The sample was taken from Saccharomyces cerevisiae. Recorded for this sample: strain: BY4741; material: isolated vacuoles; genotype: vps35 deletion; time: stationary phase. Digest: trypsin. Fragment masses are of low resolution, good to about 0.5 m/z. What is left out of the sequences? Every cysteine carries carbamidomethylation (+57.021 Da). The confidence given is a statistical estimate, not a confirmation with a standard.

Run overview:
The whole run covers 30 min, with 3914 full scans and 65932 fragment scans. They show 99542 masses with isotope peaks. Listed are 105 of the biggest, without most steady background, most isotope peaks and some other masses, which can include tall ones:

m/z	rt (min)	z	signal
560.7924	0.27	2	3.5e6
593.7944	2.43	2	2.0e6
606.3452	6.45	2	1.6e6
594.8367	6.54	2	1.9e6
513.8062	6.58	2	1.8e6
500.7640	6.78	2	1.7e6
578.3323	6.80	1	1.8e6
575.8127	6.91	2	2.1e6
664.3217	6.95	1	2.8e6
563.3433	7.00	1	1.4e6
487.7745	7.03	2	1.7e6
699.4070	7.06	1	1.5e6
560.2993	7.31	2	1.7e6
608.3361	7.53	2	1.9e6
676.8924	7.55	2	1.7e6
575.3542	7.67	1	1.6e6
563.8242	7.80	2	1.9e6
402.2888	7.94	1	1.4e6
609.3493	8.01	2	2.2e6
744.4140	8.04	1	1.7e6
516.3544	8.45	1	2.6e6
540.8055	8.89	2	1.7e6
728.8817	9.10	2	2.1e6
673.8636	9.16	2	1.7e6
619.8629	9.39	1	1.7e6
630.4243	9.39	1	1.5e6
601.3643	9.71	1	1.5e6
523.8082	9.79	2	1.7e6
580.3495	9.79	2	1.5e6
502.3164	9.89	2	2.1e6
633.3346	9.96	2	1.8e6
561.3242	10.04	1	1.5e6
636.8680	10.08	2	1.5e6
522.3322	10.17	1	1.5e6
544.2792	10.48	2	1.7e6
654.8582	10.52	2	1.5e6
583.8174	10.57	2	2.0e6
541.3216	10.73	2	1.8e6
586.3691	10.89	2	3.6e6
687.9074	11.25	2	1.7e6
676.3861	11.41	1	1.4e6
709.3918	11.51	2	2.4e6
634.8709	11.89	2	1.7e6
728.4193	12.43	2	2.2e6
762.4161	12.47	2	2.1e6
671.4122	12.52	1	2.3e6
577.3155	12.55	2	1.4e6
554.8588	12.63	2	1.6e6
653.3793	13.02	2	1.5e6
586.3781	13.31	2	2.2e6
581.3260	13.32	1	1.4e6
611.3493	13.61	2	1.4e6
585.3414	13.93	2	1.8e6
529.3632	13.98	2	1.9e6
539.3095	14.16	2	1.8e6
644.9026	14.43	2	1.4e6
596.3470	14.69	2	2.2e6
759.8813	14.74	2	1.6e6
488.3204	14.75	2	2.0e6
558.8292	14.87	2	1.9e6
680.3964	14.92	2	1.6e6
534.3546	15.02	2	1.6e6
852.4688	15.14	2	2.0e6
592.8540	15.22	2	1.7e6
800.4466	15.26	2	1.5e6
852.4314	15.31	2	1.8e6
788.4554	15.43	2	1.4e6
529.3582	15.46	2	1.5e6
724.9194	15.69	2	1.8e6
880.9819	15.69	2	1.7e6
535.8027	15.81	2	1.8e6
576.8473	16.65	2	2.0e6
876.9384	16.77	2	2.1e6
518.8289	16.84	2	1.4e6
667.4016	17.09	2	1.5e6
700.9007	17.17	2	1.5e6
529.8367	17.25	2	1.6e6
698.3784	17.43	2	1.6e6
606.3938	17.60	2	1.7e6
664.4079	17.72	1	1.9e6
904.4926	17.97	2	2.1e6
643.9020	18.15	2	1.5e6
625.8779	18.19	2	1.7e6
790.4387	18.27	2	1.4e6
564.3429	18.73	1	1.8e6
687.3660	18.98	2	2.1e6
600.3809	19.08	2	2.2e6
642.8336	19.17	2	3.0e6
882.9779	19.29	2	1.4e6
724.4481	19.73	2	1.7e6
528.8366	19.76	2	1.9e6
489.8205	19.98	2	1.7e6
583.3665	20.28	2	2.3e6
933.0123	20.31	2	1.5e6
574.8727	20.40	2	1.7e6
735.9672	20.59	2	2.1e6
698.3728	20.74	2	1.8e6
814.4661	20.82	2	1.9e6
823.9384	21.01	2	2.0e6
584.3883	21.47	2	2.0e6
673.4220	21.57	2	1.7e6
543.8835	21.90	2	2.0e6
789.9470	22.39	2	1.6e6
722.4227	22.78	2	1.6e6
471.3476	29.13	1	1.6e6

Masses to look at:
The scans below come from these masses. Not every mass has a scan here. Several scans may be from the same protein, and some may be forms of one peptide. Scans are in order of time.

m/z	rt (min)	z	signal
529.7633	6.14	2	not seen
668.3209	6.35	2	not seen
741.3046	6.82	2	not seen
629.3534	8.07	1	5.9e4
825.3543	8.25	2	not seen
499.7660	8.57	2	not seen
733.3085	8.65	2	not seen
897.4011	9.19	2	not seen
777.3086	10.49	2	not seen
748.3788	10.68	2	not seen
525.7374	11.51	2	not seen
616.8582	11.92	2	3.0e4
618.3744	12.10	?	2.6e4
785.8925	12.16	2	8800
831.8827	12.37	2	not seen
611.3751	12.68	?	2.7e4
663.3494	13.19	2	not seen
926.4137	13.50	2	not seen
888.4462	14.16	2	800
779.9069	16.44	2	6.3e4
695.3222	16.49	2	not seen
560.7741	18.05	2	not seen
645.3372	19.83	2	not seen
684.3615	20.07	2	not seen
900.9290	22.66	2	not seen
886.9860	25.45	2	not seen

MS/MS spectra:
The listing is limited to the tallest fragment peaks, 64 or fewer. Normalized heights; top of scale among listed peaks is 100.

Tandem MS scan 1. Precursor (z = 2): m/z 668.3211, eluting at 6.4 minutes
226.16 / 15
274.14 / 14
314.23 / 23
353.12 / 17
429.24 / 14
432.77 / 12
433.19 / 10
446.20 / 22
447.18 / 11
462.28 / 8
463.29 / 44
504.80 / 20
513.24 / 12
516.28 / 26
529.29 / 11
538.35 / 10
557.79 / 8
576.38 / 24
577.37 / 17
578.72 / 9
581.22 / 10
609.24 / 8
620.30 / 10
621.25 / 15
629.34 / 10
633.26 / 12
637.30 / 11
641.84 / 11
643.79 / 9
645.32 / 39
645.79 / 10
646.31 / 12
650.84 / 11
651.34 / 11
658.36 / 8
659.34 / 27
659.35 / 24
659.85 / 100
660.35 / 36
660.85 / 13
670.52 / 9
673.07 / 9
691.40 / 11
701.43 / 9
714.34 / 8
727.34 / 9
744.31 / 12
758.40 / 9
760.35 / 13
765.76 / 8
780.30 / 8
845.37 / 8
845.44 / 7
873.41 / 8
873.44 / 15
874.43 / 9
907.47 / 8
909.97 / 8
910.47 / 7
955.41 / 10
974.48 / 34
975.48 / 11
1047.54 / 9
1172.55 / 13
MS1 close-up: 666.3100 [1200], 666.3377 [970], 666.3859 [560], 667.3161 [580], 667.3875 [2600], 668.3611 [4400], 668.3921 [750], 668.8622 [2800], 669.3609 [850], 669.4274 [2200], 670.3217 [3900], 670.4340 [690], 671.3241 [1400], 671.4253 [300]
Interpretation: KANDSEDLTTNK
Est. probability: 99%
Peak assignments: y4 at 463.29, y5 at 576.38, y6 at 691.40, y8 at 907.47, b3 at 314.23, b4 at 429.24, b5 at 516.28, b6 at 645.32, b7 at 760.35, b8 at 873.44, b9 at 974.48, b11-NH3 at 1172.55, a8 at 845.44, a10 at 1047.54, precursor-H2O++ at 659.34, b8 iso1 at 874.43, b9 iso1 at 975.48

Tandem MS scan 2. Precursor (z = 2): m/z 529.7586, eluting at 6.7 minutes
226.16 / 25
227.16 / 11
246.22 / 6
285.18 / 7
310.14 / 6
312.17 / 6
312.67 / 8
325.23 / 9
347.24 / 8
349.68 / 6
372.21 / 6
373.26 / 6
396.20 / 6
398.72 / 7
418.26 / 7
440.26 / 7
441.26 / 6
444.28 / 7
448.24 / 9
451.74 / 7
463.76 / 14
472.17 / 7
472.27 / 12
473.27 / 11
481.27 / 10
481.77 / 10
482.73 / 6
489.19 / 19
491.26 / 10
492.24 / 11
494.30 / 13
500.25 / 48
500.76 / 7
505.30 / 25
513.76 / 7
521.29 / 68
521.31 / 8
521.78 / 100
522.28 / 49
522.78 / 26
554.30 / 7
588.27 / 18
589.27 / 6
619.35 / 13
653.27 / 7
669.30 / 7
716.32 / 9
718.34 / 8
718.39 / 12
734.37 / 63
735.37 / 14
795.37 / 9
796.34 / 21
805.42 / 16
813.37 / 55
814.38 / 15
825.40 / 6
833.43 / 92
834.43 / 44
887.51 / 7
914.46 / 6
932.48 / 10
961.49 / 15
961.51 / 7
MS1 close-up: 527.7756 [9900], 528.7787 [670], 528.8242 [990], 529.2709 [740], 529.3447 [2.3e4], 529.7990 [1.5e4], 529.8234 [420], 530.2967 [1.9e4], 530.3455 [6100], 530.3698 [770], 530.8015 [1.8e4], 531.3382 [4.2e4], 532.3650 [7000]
Interpretation: PQVDNSGDVK
Est. probability: 99%
Peak assignments: y2 at 246.22, y4 at 418.26, y5 at 505.30, y6 at 619.35, y6++ at 310.14, y7 at 734.37, y8 at 833.43, y9 at 961.49, y9++ at 481.27, b2 at 226.16, b3 at 325.23, b4 at 440.26, b5 at 554.30, b8 at 813.37, y7-H2O at 716.32, b8-H2O at 795.37, b8-NH3 at 796.34, y7 iso1 at 735.37, b8 iso1 at 814.38, y8 iso1 at 834.43

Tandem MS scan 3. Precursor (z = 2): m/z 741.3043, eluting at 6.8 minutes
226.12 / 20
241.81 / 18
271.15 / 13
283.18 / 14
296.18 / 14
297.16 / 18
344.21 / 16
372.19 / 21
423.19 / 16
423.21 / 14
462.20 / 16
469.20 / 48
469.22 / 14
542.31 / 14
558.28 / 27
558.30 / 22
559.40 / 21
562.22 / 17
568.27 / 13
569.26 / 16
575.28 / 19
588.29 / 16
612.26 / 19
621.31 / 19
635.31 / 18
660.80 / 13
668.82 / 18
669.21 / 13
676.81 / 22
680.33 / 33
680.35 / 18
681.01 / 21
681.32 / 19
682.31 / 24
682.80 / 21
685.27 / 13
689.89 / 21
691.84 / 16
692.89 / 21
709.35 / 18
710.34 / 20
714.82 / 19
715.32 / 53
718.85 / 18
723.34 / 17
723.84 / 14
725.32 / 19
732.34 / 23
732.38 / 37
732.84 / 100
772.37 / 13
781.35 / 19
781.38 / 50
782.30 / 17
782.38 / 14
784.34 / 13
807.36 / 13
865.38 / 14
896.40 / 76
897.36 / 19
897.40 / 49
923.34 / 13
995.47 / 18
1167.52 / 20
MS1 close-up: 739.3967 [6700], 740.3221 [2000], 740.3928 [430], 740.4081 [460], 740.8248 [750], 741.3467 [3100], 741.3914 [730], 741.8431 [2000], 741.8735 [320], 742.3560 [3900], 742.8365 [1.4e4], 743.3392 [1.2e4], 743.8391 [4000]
Interpretation: ENAGDVDTQEM[+15.9949]EK
Est. probability: 99%
Peak assignments: y3 at 423.19, y5 at 680.33, y6 at 781.38, y7 at 896.40, y8 at 995.47, y10 at 1167.52, y12++ at 676.81, b4 at 372.19, b2-H2O at 226.12, b3-H2O at 297.16, b5-H2O at 469.20, b6-H2O at 568.27, b6-NH3 at 569.26, b8-H2O at 784.34, a4 at 344.21, a6 at 558.28, precursor-H2O++ at 732.38, y6 iso1 at 782.30, y7 iso1 at 897.36

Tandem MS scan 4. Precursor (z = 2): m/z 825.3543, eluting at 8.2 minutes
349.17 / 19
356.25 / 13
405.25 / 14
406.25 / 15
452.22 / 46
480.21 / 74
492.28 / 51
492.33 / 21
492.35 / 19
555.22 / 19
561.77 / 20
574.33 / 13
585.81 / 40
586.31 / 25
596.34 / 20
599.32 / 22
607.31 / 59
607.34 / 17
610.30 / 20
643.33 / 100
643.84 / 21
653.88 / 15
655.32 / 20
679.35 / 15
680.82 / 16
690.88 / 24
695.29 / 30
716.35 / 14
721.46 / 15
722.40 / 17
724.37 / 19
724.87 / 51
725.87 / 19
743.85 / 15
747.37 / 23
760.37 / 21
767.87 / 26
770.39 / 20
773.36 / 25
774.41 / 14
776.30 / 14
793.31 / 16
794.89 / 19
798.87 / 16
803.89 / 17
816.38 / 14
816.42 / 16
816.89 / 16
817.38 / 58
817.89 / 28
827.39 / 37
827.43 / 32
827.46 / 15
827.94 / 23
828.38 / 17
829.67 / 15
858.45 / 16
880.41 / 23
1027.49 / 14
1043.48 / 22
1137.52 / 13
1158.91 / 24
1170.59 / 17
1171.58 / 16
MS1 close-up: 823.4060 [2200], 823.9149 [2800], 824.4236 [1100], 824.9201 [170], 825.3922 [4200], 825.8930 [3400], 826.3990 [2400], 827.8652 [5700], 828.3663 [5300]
Interpretation: DSYNPDTHIDSNSGK
Est. probability: 99%
Peak assignments: y4 at 405.25, y5 at 492.28, y6 at 607.31, y11 at 1170.59, y11++ at 585.81, y14++ at 767.87, b4 at 480.21, b7 at 793.31, b9 at 1043.48, b7-NH3 at 776.30, a4 at 452.22, precursor-H2O++ at 816.42

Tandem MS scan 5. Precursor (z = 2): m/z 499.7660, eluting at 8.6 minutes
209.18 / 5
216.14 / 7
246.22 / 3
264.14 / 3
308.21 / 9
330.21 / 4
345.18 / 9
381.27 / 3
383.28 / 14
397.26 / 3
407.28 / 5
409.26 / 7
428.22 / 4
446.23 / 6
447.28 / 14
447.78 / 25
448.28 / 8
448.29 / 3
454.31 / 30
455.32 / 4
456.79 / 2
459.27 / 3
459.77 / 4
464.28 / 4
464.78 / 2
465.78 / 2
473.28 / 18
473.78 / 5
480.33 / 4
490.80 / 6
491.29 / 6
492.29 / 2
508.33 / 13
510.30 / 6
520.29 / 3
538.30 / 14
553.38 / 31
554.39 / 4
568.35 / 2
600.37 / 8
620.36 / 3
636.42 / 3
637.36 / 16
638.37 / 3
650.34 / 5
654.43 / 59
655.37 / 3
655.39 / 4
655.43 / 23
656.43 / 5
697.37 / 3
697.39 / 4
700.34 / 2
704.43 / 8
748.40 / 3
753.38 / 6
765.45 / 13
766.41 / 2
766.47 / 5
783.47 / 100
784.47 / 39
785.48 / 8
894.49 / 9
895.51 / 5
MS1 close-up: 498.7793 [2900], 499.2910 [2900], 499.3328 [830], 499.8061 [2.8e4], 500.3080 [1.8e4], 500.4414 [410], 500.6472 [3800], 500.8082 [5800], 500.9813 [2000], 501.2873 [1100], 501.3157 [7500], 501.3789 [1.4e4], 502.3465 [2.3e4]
Interpretation: SQETVAHVK
Est. probability: 99%
Peak assignments: y2 at 246.22, y3 at 383.28, y4 at 454.31, y5 at 553.38, y6 at 654.43, y7 at 783.47, b2 at 216.14, b3 at 345.18, b4 at 446.23, b7 at 753.38, y6-H2O at 636.42, y6-NH3 at 637.36, y7-H2O at 765.45, y8-NH3 at 894.49, y8-H2O++ at 447.28, b4-H2O at 428.22, y4 iso1 at 455.32, y5 iso1 at 554.39, y6-NH3 iso1 at 638.37, y6 iso1 at 655.37, y7 iso1 at 784.47, y8-NH3 iso1 at 895.51

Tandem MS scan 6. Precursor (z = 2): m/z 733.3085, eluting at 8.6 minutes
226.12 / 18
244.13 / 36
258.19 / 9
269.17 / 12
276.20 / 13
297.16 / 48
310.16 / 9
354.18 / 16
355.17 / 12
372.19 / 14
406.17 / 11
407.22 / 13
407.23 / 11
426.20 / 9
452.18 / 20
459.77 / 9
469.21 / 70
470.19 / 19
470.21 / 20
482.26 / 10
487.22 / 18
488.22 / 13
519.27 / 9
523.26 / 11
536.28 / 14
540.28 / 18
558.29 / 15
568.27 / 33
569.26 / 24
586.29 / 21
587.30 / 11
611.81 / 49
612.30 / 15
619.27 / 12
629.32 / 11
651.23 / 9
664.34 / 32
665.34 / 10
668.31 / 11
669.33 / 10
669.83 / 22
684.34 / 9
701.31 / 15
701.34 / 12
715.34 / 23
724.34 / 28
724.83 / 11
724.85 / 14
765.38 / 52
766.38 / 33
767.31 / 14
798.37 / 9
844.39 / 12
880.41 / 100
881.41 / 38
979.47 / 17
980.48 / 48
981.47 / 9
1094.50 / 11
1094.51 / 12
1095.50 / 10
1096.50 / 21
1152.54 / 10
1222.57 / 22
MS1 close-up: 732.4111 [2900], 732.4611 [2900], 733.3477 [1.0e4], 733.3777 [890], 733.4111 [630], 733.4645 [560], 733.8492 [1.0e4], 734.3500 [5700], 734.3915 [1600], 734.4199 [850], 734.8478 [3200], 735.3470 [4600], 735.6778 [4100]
Against scan 3, this peptide measures about 15.99 Da lighter. Recurring here: scan 3's b4. Moved by the same mass: that scan's y3 to 407.22, y5 to 664.34, y6 to 765.38, y7 to 880.41, y8 to 979.47.
Interpretation: ENAGDVDTQEMEK
Est. probability: 99%
Peak assignments: y2 at 276.20, y3 at 407.22, y4 at 536.28, y5 at 664.34, y6 at 765.38, y7 at 880.41, y8 at 979.47, y9 at 1094.51, y11 at 1222.57, y11++ at 611.81, b2 at 244.13, b4 at 372.19, b5 at 487.22, b6 at 586.29, b7 at 701.31, y2-H2O at 258.19, y4-NH3 at 519.27, b2-H2O at 226.12, b3-H2O at 297.16, b4-H2O at 354.18, b5-H2O at 469.21, b6-H2O at 568.27, b7-NH3 at 684.34, a6 at 558.29, precursor-H2O++ at 724.34, b6 iso1 at 587.30, y5 iso1 at 665.34, y6 iso1 at 766.38, y7 iso1 at 881.41, y9 iso1 at 1095.50

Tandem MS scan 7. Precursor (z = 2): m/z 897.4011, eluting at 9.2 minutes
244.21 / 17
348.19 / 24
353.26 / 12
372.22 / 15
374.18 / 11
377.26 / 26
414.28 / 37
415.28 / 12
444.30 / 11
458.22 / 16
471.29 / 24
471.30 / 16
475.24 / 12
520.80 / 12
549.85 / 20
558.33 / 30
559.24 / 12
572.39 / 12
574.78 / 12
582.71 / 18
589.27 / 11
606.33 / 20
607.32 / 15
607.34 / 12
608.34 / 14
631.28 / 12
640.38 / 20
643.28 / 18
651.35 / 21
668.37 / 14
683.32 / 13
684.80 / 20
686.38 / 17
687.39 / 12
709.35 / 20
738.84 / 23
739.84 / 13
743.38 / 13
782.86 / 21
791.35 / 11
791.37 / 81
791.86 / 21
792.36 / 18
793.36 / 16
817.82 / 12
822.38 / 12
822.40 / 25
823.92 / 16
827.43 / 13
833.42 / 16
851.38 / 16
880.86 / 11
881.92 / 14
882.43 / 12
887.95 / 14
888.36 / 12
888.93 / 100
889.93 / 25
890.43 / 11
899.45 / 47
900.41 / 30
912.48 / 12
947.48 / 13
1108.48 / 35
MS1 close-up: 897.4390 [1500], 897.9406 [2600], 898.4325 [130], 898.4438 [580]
Interpretation: LVSNGSQN[+0.9840]GNSEDNMVK
Est. probability: 80%
Runners-up: LVSNGSQNGN[+0.9840]SEDNMVK, probability 15%
The peaks do not settle the modification site.
Peak assignments under the best match: y3 at 377.26, y5 at 606.33, y7 at 822.40, y10 at 1108.48, y15++ at 791.37, b4 at 414.28, b5 at 471.29, b6 at 558.33, b7 at 686.38, y5-NH3 at 589.27, b7-H2O at 668.37, precursor-H2O++ at 888.36, b4 iso1 at 415.28, b6 iso1 at 559.24

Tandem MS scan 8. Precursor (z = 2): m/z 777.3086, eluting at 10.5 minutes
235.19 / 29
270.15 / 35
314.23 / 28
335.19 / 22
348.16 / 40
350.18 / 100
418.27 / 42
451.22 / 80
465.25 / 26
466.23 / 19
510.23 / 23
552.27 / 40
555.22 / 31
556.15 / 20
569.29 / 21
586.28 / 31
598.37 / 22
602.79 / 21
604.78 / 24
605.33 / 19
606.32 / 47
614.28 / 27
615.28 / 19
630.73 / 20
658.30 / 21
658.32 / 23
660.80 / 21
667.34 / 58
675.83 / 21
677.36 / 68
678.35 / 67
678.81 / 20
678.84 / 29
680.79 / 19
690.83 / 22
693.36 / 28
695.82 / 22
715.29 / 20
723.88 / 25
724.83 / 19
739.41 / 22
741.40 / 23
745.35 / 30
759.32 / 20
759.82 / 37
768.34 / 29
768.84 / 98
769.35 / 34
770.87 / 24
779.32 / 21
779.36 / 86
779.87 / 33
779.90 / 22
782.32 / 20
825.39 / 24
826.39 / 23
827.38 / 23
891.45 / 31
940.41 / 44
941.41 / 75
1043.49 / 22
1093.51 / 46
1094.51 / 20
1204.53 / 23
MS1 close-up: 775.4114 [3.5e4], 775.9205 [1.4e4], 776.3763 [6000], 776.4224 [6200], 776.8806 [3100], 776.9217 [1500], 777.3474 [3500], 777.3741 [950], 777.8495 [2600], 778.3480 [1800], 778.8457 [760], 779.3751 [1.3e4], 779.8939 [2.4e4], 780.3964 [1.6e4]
Interpretation: YGETYDEM[+15.9949]MEAAK
Est. probability: 60%
Runners-up: YGETYDEMM[+15.9949]EAAK, probability 40%
The peaks do not settle the modification site.
Peak assignments under the best match: y4 at 418.27, y7 at 825.39, y8 at 940.41, y9++ at 552.27, y10 at 1204.53, y10++ at 602.79, y11++ at 667.34, y12++ at 695.82, b3 at 350.18, b4 at 451.22, b5 at 614.28, a5 at 586.28, precursor-H2O++ at 768.34

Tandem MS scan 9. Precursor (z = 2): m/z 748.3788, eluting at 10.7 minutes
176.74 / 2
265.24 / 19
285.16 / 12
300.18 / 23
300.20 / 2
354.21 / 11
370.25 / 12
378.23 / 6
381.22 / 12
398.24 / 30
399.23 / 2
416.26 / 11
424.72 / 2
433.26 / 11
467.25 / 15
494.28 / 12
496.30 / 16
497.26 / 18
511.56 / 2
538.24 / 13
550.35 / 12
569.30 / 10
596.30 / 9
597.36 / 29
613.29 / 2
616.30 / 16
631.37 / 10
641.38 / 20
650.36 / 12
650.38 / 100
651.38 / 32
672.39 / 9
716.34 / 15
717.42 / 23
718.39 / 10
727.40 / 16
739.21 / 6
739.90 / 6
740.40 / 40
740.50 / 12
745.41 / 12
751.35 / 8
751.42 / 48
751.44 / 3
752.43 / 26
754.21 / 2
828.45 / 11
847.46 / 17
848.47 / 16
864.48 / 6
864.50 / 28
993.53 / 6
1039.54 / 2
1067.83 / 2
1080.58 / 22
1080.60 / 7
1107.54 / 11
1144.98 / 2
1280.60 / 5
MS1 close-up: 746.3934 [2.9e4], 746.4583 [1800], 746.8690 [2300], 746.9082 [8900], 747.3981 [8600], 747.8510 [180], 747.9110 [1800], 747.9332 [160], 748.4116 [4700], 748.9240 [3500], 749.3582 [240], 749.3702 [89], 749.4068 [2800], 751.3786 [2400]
Interpretation: SQSLSEITPGPHSR
Est. probability: 99%
Peak assignments: y4 at 496.30, y6 at 650.38, y7 at 751.42, y8 at 864.50, y9 at 993.53, y9++ at 497.26, y10 at 1080.58, y11++ at 597.36, y12 at 1280.60, b4 at 416.26, b7 at 745.41, y3-H2O at 381.22, y8-NH3 at 847.46, b3-H2O at 285.16, b4-H2O at 398.24, b7-H2O at 727.40, b8-H2O at 828.45, a7 at 717.42, y6 iso1 at 651.38

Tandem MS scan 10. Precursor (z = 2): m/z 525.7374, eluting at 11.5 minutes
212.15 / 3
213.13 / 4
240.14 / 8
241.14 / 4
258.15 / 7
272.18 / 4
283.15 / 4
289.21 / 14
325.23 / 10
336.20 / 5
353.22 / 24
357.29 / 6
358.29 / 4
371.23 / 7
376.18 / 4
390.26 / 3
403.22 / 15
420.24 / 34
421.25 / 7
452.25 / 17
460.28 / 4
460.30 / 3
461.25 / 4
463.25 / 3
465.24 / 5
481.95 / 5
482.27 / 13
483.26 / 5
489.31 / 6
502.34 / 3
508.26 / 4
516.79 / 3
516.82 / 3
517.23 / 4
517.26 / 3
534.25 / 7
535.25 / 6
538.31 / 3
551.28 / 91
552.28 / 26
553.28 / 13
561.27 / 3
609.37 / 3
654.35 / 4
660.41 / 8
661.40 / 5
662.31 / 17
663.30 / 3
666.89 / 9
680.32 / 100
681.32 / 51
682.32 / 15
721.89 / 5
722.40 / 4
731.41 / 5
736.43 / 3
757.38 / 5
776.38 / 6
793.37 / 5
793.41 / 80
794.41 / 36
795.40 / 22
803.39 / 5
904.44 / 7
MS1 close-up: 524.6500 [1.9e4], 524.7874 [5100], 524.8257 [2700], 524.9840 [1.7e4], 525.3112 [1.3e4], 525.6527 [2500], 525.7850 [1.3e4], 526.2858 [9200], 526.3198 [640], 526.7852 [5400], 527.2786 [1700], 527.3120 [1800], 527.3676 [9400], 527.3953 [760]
Interpretation: EQLEMMNR
Est. probability: 99%
Peak assignments: y2 at 289.21, y3 at 420.24, y4 at 551.28, y5 at 680.32, y6 at 793.41, b2 at 258.15, b3 at 371.23, y2-NH3 at 272.18, y3-NH3 at 403.22, y4-NH3 at 534.25, y5-H2O at 662.31, y6-NH3 at 776.38, y7-NH3 at 904.44, y7-H2O++ at 452.25, b2-H2O at 240.14, b3-H2O at 353.22, b4-H2O at 482.27, y3 iso1 at 421.25, y4 iso1 at 552.28, y5 iso1 at 681.32, y6 iso1 at 794.41

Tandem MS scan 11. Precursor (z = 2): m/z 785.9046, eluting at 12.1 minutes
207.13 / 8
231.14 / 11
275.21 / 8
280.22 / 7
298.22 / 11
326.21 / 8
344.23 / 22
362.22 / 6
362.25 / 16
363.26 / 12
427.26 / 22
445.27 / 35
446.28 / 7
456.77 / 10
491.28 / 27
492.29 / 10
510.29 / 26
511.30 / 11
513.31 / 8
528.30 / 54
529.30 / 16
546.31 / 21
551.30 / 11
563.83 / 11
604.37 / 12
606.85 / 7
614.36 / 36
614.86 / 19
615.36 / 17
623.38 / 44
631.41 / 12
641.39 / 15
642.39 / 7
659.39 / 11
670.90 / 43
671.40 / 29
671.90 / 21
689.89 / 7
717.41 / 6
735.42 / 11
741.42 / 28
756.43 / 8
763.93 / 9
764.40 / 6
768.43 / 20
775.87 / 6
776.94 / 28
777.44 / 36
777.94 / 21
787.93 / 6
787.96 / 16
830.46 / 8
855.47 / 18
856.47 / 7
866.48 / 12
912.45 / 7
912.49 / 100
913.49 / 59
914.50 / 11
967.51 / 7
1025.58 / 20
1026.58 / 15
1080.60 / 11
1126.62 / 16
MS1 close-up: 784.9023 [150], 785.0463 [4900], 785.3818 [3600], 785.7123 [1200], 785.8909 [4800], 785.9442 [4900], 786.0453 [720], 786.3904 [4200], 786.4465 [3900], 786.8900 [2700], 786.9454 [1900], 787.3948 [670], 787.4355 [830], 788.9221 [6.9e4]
Interpretation: TELTTIGNHIESQK
Est. probability: 99%
Peak assignments: y2 at 275.21, y3 at 362.25, y4 at 491.28, y5 at 604.37, y6 at 741.42, y7 at 855.47, y8 at 912.49, y8++ at 456.77, y9 at 1025.58, y9++ at 513.31, y10 at 1126.62, y10++ at 563.83, y11++ at 614.36, y12++ at 670.90, y13++ at 735.42, b2 at 231.14, b3 at 344.23, b4 at 445.27, b5 at 546.31, b6 at 659.39, b8 at 830.46, b9 at 967.51, b10 at 1080.60, b3-H2O at 326.21, b4-H2O at 427.26, b5-H2O at 528.30, b6-H2O at 641.39, a6 at 631.41, precursor-H2O++ at 776.94, b4 iso1 at 446.28, y4 iso1 at 492.29, b5-H2O iso1 at 529.30, y7 iso1 at 856.47, y8 iso1 at 913.49, y9 iso1 at 1026.58

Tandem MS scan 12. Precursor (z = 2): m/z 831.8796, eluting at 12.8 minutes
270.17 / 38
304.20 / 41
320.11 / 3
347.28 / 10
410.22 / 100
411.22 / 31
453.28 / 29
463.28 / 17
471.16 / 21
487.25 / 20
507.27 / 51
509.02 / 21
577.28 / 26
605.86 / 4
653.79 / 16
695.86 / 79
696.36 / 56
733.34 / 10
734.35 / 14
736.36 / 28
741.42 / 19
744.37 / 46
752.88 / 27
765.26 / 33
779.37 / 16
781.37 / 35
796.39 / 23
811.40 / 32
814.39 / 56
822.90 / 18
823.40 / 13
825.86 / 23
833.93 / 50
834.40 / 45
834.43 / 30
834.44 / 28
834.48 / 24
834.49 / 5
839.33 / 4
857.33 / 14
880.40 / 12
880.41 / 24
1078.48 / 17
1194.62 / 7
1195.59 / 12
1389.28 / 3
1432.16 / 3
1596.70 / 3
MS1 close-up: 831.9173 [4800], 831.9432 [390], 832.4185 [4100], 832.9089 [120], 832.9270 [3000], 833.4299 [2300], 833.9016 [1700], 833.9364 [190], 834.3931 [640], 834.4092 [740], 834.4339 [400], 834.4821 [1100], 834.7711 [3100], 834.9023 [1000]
Interpretation: ASNHPYLFDNAEER
Est. probability: 85%
Peak assignments: y2 at 304.20, y6 at 733.34, y7 at 880.41, y11++ at 695.86, y12++ at 752.88, y13++ at 796.39, b4 at 410.22, b5 at 507.27, y4-NH3 at 487.25, b7-H2O at 765.26, precursor-H2O++ at 822.90, b4 iso1 at 411.22

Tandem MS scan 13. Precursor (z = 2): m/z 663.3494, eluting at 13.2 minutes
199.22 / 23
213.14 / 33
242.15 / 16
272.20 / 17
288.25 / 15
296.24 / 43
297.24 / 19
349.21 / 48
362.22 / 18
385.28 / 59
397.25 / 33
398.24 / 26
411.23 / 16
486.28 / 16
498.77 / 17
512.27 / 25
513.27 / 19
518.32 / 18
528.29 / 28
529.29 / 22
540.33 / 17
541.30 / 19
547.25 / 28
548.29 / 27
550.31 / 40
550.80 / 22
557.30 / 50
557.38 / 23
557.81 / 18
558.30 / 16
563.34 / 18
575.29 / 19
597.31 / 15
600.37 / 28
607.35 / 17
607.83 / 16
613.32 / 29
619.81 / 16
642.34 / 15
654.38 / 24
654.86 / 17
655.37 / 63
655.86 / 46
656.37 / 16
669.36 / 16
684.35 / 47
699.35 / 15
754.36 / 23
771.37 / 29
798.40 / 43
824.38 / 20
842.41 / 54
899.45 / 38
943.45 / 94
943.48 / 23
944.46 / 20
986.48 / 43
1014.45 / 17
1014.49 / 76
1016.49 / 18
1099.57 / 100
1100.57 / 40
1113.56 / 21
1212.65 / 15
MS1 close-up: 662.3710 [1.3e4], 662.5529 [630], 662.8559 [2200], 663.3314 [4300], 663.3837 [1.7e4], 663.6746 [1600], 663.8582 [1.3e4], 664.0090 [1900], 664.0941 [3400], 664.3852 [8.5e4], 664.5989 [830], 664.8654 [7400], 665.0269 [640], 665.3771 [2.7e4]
Interpretation: IILSTNATYDSK
Est. probability: 99%
Peak assignments: y3 at 349.21, y4 at 512.27, y5 at 613.32, y6 at 684.35, y7 at 798.40, y8 at 899.45, y9 at 986.48, y10 at 1099.57, y10++ at 550.31, y11 at 1212.65, b5 at 528.29, b6 at 642.34, a2 at 199.22, precursor-H2O++ at 654.38, y10 iso1 at 1100.57

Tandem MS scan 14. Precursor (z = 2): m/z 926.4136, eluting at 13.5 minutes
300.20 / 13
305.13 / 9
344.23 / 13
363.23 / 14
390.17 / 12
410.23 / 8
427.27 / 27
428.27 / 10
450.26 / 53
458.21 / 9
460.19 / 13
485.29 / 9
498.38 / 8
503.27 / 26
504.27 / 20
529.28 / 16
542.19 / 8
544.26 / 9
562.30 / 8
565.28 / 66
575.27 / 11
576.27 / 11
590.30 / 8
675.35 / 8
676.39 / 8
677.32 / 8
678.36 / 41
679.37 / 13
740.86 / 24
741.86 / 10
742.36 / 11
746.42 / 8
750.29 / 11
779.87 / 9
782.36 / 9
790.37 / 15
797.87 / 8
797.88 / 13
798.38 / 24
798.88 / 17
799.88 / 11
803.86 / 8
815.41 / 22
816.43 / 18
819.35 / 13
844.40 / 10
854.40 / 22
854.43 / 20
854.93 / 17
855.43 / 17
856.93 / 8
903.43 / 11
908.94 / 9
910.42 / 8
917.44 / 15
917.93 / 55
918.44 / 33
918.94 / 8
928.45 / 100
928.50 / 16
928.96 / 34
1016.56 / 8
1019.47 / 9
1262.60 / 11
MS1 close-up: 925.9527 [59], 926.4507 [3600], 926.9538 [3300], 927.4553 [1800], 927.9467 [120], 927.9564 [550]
Interpretation: GSLNMSSCSLHLDSSEK
Est. probability: 99%
Peak assignments: y3 at 363.23, y4 at 450.26, y5 at 565.28, y6 at 678.36, y7 at 815.41, y8 at 928.45, y11 at 1262.60, y12++ at 675.35, y13++ at 740.86, y14++ at 797.88, y15++ at 854.40, b5 at 503.27, b6 at 590.30, b7 at 677.32, y8-H2O at 910.42, b5-H2O at 485.29, b8-H2O at 819.35, b10-H2O at 1019.47, a4 at 344.23, a6 at 562.30, precursor-H2O++ at 917.44, y6 iso1 at 679.37

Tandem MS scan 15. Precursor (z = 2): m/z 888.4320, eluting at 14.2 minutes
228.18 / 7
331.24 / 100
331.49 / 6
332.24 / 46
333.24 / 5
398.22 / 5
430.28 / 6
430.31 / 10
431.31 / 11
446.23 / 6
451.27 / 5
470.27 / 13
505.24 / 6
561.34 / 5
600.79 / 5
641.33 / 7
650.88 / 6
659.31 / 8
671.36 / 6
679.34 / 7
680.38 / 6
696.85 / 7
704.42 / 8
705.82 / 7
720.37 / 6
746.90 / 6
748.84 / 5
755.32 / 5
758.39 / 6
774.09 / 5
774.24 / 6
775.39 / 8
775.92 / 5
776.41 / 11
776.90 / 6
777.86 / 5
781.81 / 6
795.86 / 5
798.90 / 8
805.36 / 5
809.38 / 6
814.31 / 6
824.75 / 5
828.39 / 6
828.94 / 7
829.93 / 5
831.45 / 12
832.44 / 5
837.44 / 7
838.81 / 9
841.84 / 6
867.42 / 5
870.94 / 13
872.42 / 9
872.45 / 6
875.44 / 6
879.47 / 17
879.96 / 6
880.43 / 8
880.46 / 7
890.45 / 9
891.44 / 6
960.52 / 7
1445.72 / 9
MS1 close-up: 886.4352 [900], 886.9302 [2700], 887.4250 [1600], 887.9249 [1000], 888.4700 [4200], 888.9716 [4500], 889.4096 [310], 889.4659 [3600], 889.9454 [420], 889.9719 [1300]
Interpretation: NLGGQSNNSEMTLVPSK
Est. probability: 99%
Peak assignments: y3 at 331.24, y4 at 430.31, y7 at 775.39, y16++ at 831.45, b2 at 228.18, b5 at 470.27, b7 at 671.36, b9 at 872.42, b14 at 1445.72, y7-NH3 at 758.39, precursor-H2O++ at 879.47

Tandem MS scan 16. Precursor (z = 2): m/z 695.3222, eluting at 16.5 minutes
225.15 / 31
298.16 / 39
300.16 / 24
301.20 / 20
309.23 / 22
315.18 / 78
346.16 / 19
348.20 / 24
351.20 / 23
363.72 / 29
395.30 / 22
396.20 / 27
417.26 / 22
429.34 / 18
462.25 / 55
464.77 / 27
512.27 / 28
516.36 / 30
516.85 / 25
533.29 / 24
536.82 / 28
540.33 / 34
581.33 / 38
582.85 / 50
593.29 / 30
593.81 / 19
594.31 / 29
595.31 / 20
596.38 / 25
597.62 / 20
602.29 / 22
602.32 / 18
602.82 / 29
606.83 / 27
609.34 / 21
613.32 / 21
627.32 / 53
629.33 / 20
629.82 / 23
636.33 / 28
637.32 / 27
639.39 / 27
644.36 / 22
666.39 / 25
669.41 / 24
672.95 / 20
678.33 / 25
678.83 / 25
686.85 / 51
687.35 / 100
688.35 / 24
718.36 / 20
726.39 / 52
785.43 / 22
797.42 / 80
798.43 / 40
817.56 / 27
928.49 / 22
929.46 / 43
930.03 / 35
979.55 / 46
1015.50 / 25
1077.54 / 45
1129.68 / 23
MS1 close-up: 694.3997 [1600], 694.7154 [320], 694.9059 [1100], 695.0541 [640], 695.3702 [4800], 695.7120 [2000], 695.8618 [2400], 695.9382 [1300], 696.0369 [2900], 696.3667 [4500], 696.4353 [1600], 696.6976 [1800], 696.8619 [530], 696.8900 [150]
Interpretation: WQFMAVDEAHR
Est. probability: 99%
Peak assignments: y4 at 512.27, y5 at 627.32, y6 at 726.39, y6++ at 363.72, y7 at 797.42, y8 at 928.49, y8++ at 464.77, y10++ at 602.29, b2 at 315.18, b3 at 462.25, b4 at 593.29, y5-H2O at 609.34, b2-NH3 at 298.16, a5 at 636.33, y7 iso1 at 798.43

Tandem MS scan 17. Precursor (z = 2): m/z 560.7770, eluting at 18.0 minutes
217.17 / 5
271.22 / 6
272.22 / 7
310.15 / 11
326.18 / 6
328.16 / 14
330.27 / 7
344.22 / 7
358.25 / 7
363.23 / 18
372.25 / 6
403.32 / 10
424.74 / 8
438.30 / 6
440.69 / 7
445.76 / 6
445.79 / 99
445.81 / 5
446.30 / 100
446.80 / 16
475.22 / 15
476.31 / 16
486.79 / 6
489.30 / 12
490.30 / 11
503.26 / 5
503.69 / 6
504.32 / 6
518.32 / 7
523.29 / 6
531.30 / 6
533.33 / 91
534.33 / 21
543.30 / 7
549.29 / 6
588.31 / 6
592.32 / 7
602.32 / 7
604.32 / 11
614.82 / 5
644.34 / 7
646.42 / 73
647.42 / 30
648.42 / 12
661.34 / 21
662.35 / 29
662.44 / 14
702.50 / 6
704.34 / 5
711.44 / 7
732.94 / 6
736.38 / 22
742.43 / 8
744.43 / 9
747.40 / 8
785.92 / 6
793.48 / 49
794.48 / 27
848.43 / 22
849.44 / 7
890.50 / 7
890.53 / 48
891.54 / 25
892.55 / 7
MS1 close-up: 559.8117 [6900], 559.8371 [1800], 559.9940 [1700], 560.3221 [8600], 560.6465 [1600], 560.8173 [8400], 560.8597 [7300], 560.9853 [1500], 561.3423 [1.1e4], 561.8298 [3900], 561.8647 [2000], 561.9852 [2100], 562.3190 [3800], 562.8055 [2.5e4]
Interpretation: DDPFLGITDK
Est. probability: 99%
Peak assignments: y3 at 363.23, y4 at 476.31, y5 at 533.33, y6 at 646.42, y7 at 793.48, y8 at 890.53, y8++ at 445.79, y9++ at 503.26, b3 at 328.16, b4 at 475.22, b5 at 588.31, b3-H2O at 310.15, y5 iso1 at 534.33, y6 iso1 at 647.42, y7 iso1 at 794.48, y8 iso1 at 891.54

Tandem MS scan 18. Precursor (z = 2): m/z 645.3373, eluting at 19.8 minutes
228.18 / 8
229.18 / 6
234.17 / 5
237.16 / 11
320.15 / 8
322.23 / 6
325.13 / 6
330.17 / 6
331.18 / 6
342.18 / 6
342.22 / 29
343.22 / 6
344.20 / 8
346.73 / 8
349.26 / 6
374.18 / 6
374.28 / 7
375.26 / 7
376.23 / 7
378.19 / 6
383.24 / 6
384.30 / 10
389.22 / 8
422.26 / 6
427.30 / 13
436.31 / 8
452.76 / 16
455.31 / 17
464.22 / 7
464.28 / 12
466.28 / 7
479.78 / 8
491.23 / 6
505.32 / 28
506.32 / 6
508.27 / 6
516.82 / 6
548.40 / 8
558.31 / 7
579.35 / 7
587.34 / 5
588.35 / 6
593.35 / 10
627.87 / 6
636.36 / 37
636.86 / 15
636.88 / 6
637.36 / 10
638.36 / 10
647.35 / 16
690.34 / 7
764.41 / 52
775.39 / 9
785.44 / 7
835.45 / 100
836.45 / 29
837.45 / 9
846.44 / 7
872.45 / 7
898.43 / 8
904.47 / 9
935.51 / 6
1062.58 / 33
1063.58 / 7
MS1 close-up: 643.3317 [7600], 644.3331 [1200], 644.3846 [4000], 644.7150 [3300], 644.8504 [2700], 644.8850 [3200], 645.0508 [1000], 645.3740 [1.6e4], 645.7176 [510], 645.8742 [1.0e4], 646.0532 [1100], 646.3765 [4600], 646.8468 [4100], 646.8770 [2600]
Interpretation: NLNIAQMMQVK
Est. probability: 99%
Peak assignments: y3 at 374.28, y4 at 505.32, y6 at 764.41, y7 at 835.45, y9 at 1062.58, y10++ at 588.35, b2 at 228.18, b3 at 342.22, b4 at 455.31, b7 at 785.44, b3-NH3 at 325.13, b5-H2O at 508.27, b8-H2O at 898.43, a4 at 427.30, y4 iso1 at 506.32, y7 iso1 at 836.45, y9 iso1 at 1063.58

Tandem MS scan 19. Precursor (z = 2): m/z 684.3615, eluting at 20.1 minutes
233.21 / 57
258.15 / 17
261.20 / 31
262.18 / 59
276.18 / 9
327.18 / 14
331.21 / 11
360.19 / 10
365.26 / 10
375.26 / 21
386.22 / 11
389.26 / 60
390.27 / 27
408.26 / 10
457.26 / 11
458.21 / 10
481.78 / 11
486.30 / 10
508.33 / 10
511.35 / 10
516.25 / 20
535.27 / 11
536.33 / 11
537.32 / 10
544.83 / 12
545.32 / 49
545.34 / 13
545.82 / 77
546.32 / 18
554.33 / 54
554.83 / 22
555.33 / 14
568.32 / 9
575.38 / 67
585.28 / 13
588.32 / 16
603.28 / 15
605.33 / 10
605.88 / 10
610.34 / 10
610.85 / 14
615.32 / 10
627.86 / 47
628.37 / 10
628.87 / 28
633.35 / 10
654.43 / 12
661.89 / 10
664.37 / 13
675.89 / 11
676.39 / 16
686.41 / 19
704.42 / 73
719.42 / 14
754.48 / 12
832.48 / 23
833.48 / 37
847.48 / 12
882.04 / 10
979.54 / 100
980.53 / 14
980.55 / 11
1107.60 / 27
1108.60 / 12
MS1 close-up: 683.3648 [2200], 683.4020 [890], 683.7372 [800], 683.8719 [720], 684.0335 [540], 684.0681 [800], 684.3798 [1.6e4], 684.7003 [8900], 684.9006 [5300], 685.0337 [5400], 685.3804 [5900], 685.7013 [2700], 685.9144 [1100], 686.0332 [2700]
Interpretation: LFQFQESLIDK
Est. probability: 99%
Peak assignments: y2 at 262.18, y3 at 375.26, y5 at 575.38, y6 at 704.42, y7 at 832.48, y8 at 979.54, y9 at 1107.60, y9++ at 554.33, y10++ at 627.86, b2 at 261.20, b3 at 389.26, b4 at 536.33, b5 at 664.37, y6-H2O at 686.41, a2 at 233.21, a4 at 508.33, y8 iso1 at 980.53, y9 iso1 at 1108.60

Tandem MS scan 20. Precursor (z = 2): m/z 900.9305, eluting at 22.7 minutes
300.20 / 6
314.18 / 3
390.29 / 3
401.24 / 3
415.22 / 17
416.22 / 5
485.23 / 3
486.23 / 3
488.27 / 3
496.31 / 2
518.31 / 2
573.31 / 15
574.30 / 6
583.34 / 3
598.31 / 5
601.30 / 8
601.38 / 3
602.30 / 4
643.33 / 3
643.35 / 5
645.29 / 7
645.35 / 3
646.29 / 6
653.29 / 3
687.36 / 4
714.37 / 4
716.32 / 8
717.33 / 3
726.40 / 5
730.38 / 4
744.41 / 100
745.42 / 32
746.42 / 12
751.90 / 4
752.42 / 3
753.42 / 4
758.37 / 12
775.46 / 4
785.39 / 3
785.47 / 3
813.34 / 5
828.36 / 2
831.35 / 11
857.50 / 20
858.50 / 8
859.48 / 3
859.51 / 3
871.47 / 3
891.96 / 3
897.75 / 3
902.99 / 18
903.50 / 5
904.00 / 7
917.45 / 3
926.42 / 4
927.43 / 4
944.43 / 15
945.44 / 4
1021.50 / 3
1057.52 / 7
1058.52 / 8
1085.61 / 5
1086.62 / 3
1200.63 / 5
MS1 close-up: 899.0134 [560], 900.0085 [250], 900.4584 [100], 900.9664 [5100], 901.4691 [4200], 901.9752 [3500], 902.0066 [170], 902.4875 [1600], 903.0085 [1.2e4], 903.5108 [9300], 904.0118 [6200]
Interpretation: ADIDWDDIIPEEELK
Est. probability: 99%
Peak assignments: y4 at 518.31, y6 at 744.41, y7 at 857.50, y9 at 1085.61, y10 at 1200.63, b3 at 300.20, b4 at 415.22, b5 at 601.30, b6 at 716.32, b7 at 831.35, b8 at 944.43, b9 at 1057.52, y6-H2O at 726.40, b5-H2O at 583.34, b7-H2O at 813.34, b8-H2O at 926.42, a5 at 573.31, precursor-H2O++ at 891.96, b4 iso1 at 416.22, b6 iso1 at 717.33, y6 iso1 at 745.42, y7 iso1 at 858.50, b8 iso1 at 945.44, y9 iso1 at 1086.62

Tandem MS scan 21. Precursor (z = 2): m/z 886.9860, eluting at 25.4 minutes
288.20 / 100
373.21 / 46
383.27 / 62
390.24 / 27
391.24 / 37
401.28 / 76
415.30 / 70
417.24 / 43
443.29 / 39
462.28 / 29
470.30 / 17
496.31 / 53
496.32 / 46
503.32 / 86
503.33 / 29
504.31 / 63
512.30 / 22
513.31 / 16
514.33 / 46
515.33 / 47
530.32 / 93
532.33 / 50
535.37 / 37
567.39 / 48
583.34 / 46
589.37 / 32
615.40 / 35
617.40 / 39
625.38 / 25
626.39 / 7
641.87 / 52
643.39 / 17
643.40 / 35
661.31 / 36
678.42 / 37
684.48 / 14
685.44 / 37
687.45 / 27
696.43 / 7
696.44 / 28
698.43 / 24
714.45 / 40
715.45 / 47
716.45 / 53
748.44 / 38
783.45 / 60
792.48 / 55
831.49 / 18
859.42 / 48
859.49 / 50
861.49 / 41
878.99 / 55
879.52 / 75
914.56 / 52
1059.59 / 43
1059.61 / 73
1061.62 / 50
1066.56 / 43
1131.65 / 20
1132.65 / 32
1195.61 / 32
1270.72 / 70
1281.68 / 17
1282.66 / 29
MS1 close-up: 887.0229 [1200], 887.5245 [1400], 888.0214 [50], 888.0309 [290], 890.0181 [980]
Interpretation: SISIELASLNELLQDK
Est. probability: 99%
Peak assignments: y3 at 390.24, y4 at 503.32, y7 at 859.49, y9 at 1059.61, b3 at 288.20, b4 at 401.28, b5 at 530.32, b6 at 643.40, b7 at 714.45, b9 at 914.56, b12 at 1270.72, b4-H2O at 383.27, b5-H2O at 512.30, b6-H2O at 625.38, b7-H2O at 696.44, b8-H2O at 783.45

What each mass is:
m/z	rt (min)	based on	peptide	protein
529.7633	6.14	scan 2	PQVDNSGDVK	SWH1
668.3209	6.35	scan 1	KANDSEDLTTNK	SWH1
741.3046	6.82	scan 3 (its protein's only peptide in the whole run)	ENAGDVDTQEM[+15.9949]EK	FEX1 (or a close relative) (rests on one peptide)
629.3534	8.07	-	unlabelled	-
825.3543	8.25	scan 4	DSYNPDTHIDSNSGK	RCO1
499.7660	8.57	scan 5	SQETVAHVK	GRX2
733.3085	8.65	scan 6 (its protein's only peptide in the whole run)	ENAGDVDTQEMEK	FEX1 (or a close relative) (rests on one peptide)
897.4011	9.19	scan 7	LVSNGSQN[+0.9840]GNSEDNMVK (site uncertain)	RCO1
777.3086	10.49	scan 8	YGETYDEM[+15.9949]MEAAK (site uncertain)	CHD1
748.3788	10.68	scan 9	SQSLSEITPGPHSR	SWH1
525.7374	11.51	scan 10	EQLEMMNR	CHD1
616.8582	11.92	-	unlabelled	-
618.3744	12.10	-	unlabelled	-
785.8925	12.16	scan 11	TELTTIGNHIESQK	CHD1
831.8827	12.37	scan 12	ASNHPYLFDNAEER	CHD1
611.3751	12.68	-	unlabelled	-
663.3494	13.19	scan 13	IILSTNATYDSK	RCO1
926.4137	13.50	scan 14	GSLNMSSCSLHLDSSEK	SWH1
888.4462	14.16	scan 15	NLGGQSNNSEMTLVPSK	RCO1
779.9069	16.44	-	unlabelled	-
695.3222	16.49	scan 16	WQFMAVDEAHR	CHD1
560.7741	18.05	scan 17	DDPFLGITDK	CHD1
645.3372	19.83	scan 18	NLNIAQMMQVK	SWH1
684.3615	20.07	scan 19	LFQFQESLIDK	RCO1
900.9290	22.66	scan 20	ADIDWDDIIPEEELK	CHD1
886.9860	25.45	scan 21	SISIELASLNELLQDK	SWH1

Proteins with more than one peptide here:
- Scans 1, 2, 9, 14, 18 and 21: 6 peptides of Oxysterol-binding protein homolog 1 (SWH1, P35845). These scans cover residues 140-150, 326-342, 488-501, 564-579, 728-739 and 975-984 of its 1188 residues.
- Scans 4, 7, 13, 15 and 19: 5 peptides of Transcriptional regulatory protein RCO1 (RCO1, Q04779). These scans cover residues 134-150, 216-227, 399-413 and 566-593 of its 684 residues.
- Scans 8, 10, 11, 12, 16, 17 and 20: 7 peptides of Chromo domain-containing protein 1 (CHD1, P32657). These scans cover residues 507-517, 658-671, 928-942, 959-966, 1049-1061, 1200-1209 and 1410-1423 of its 1468 residues.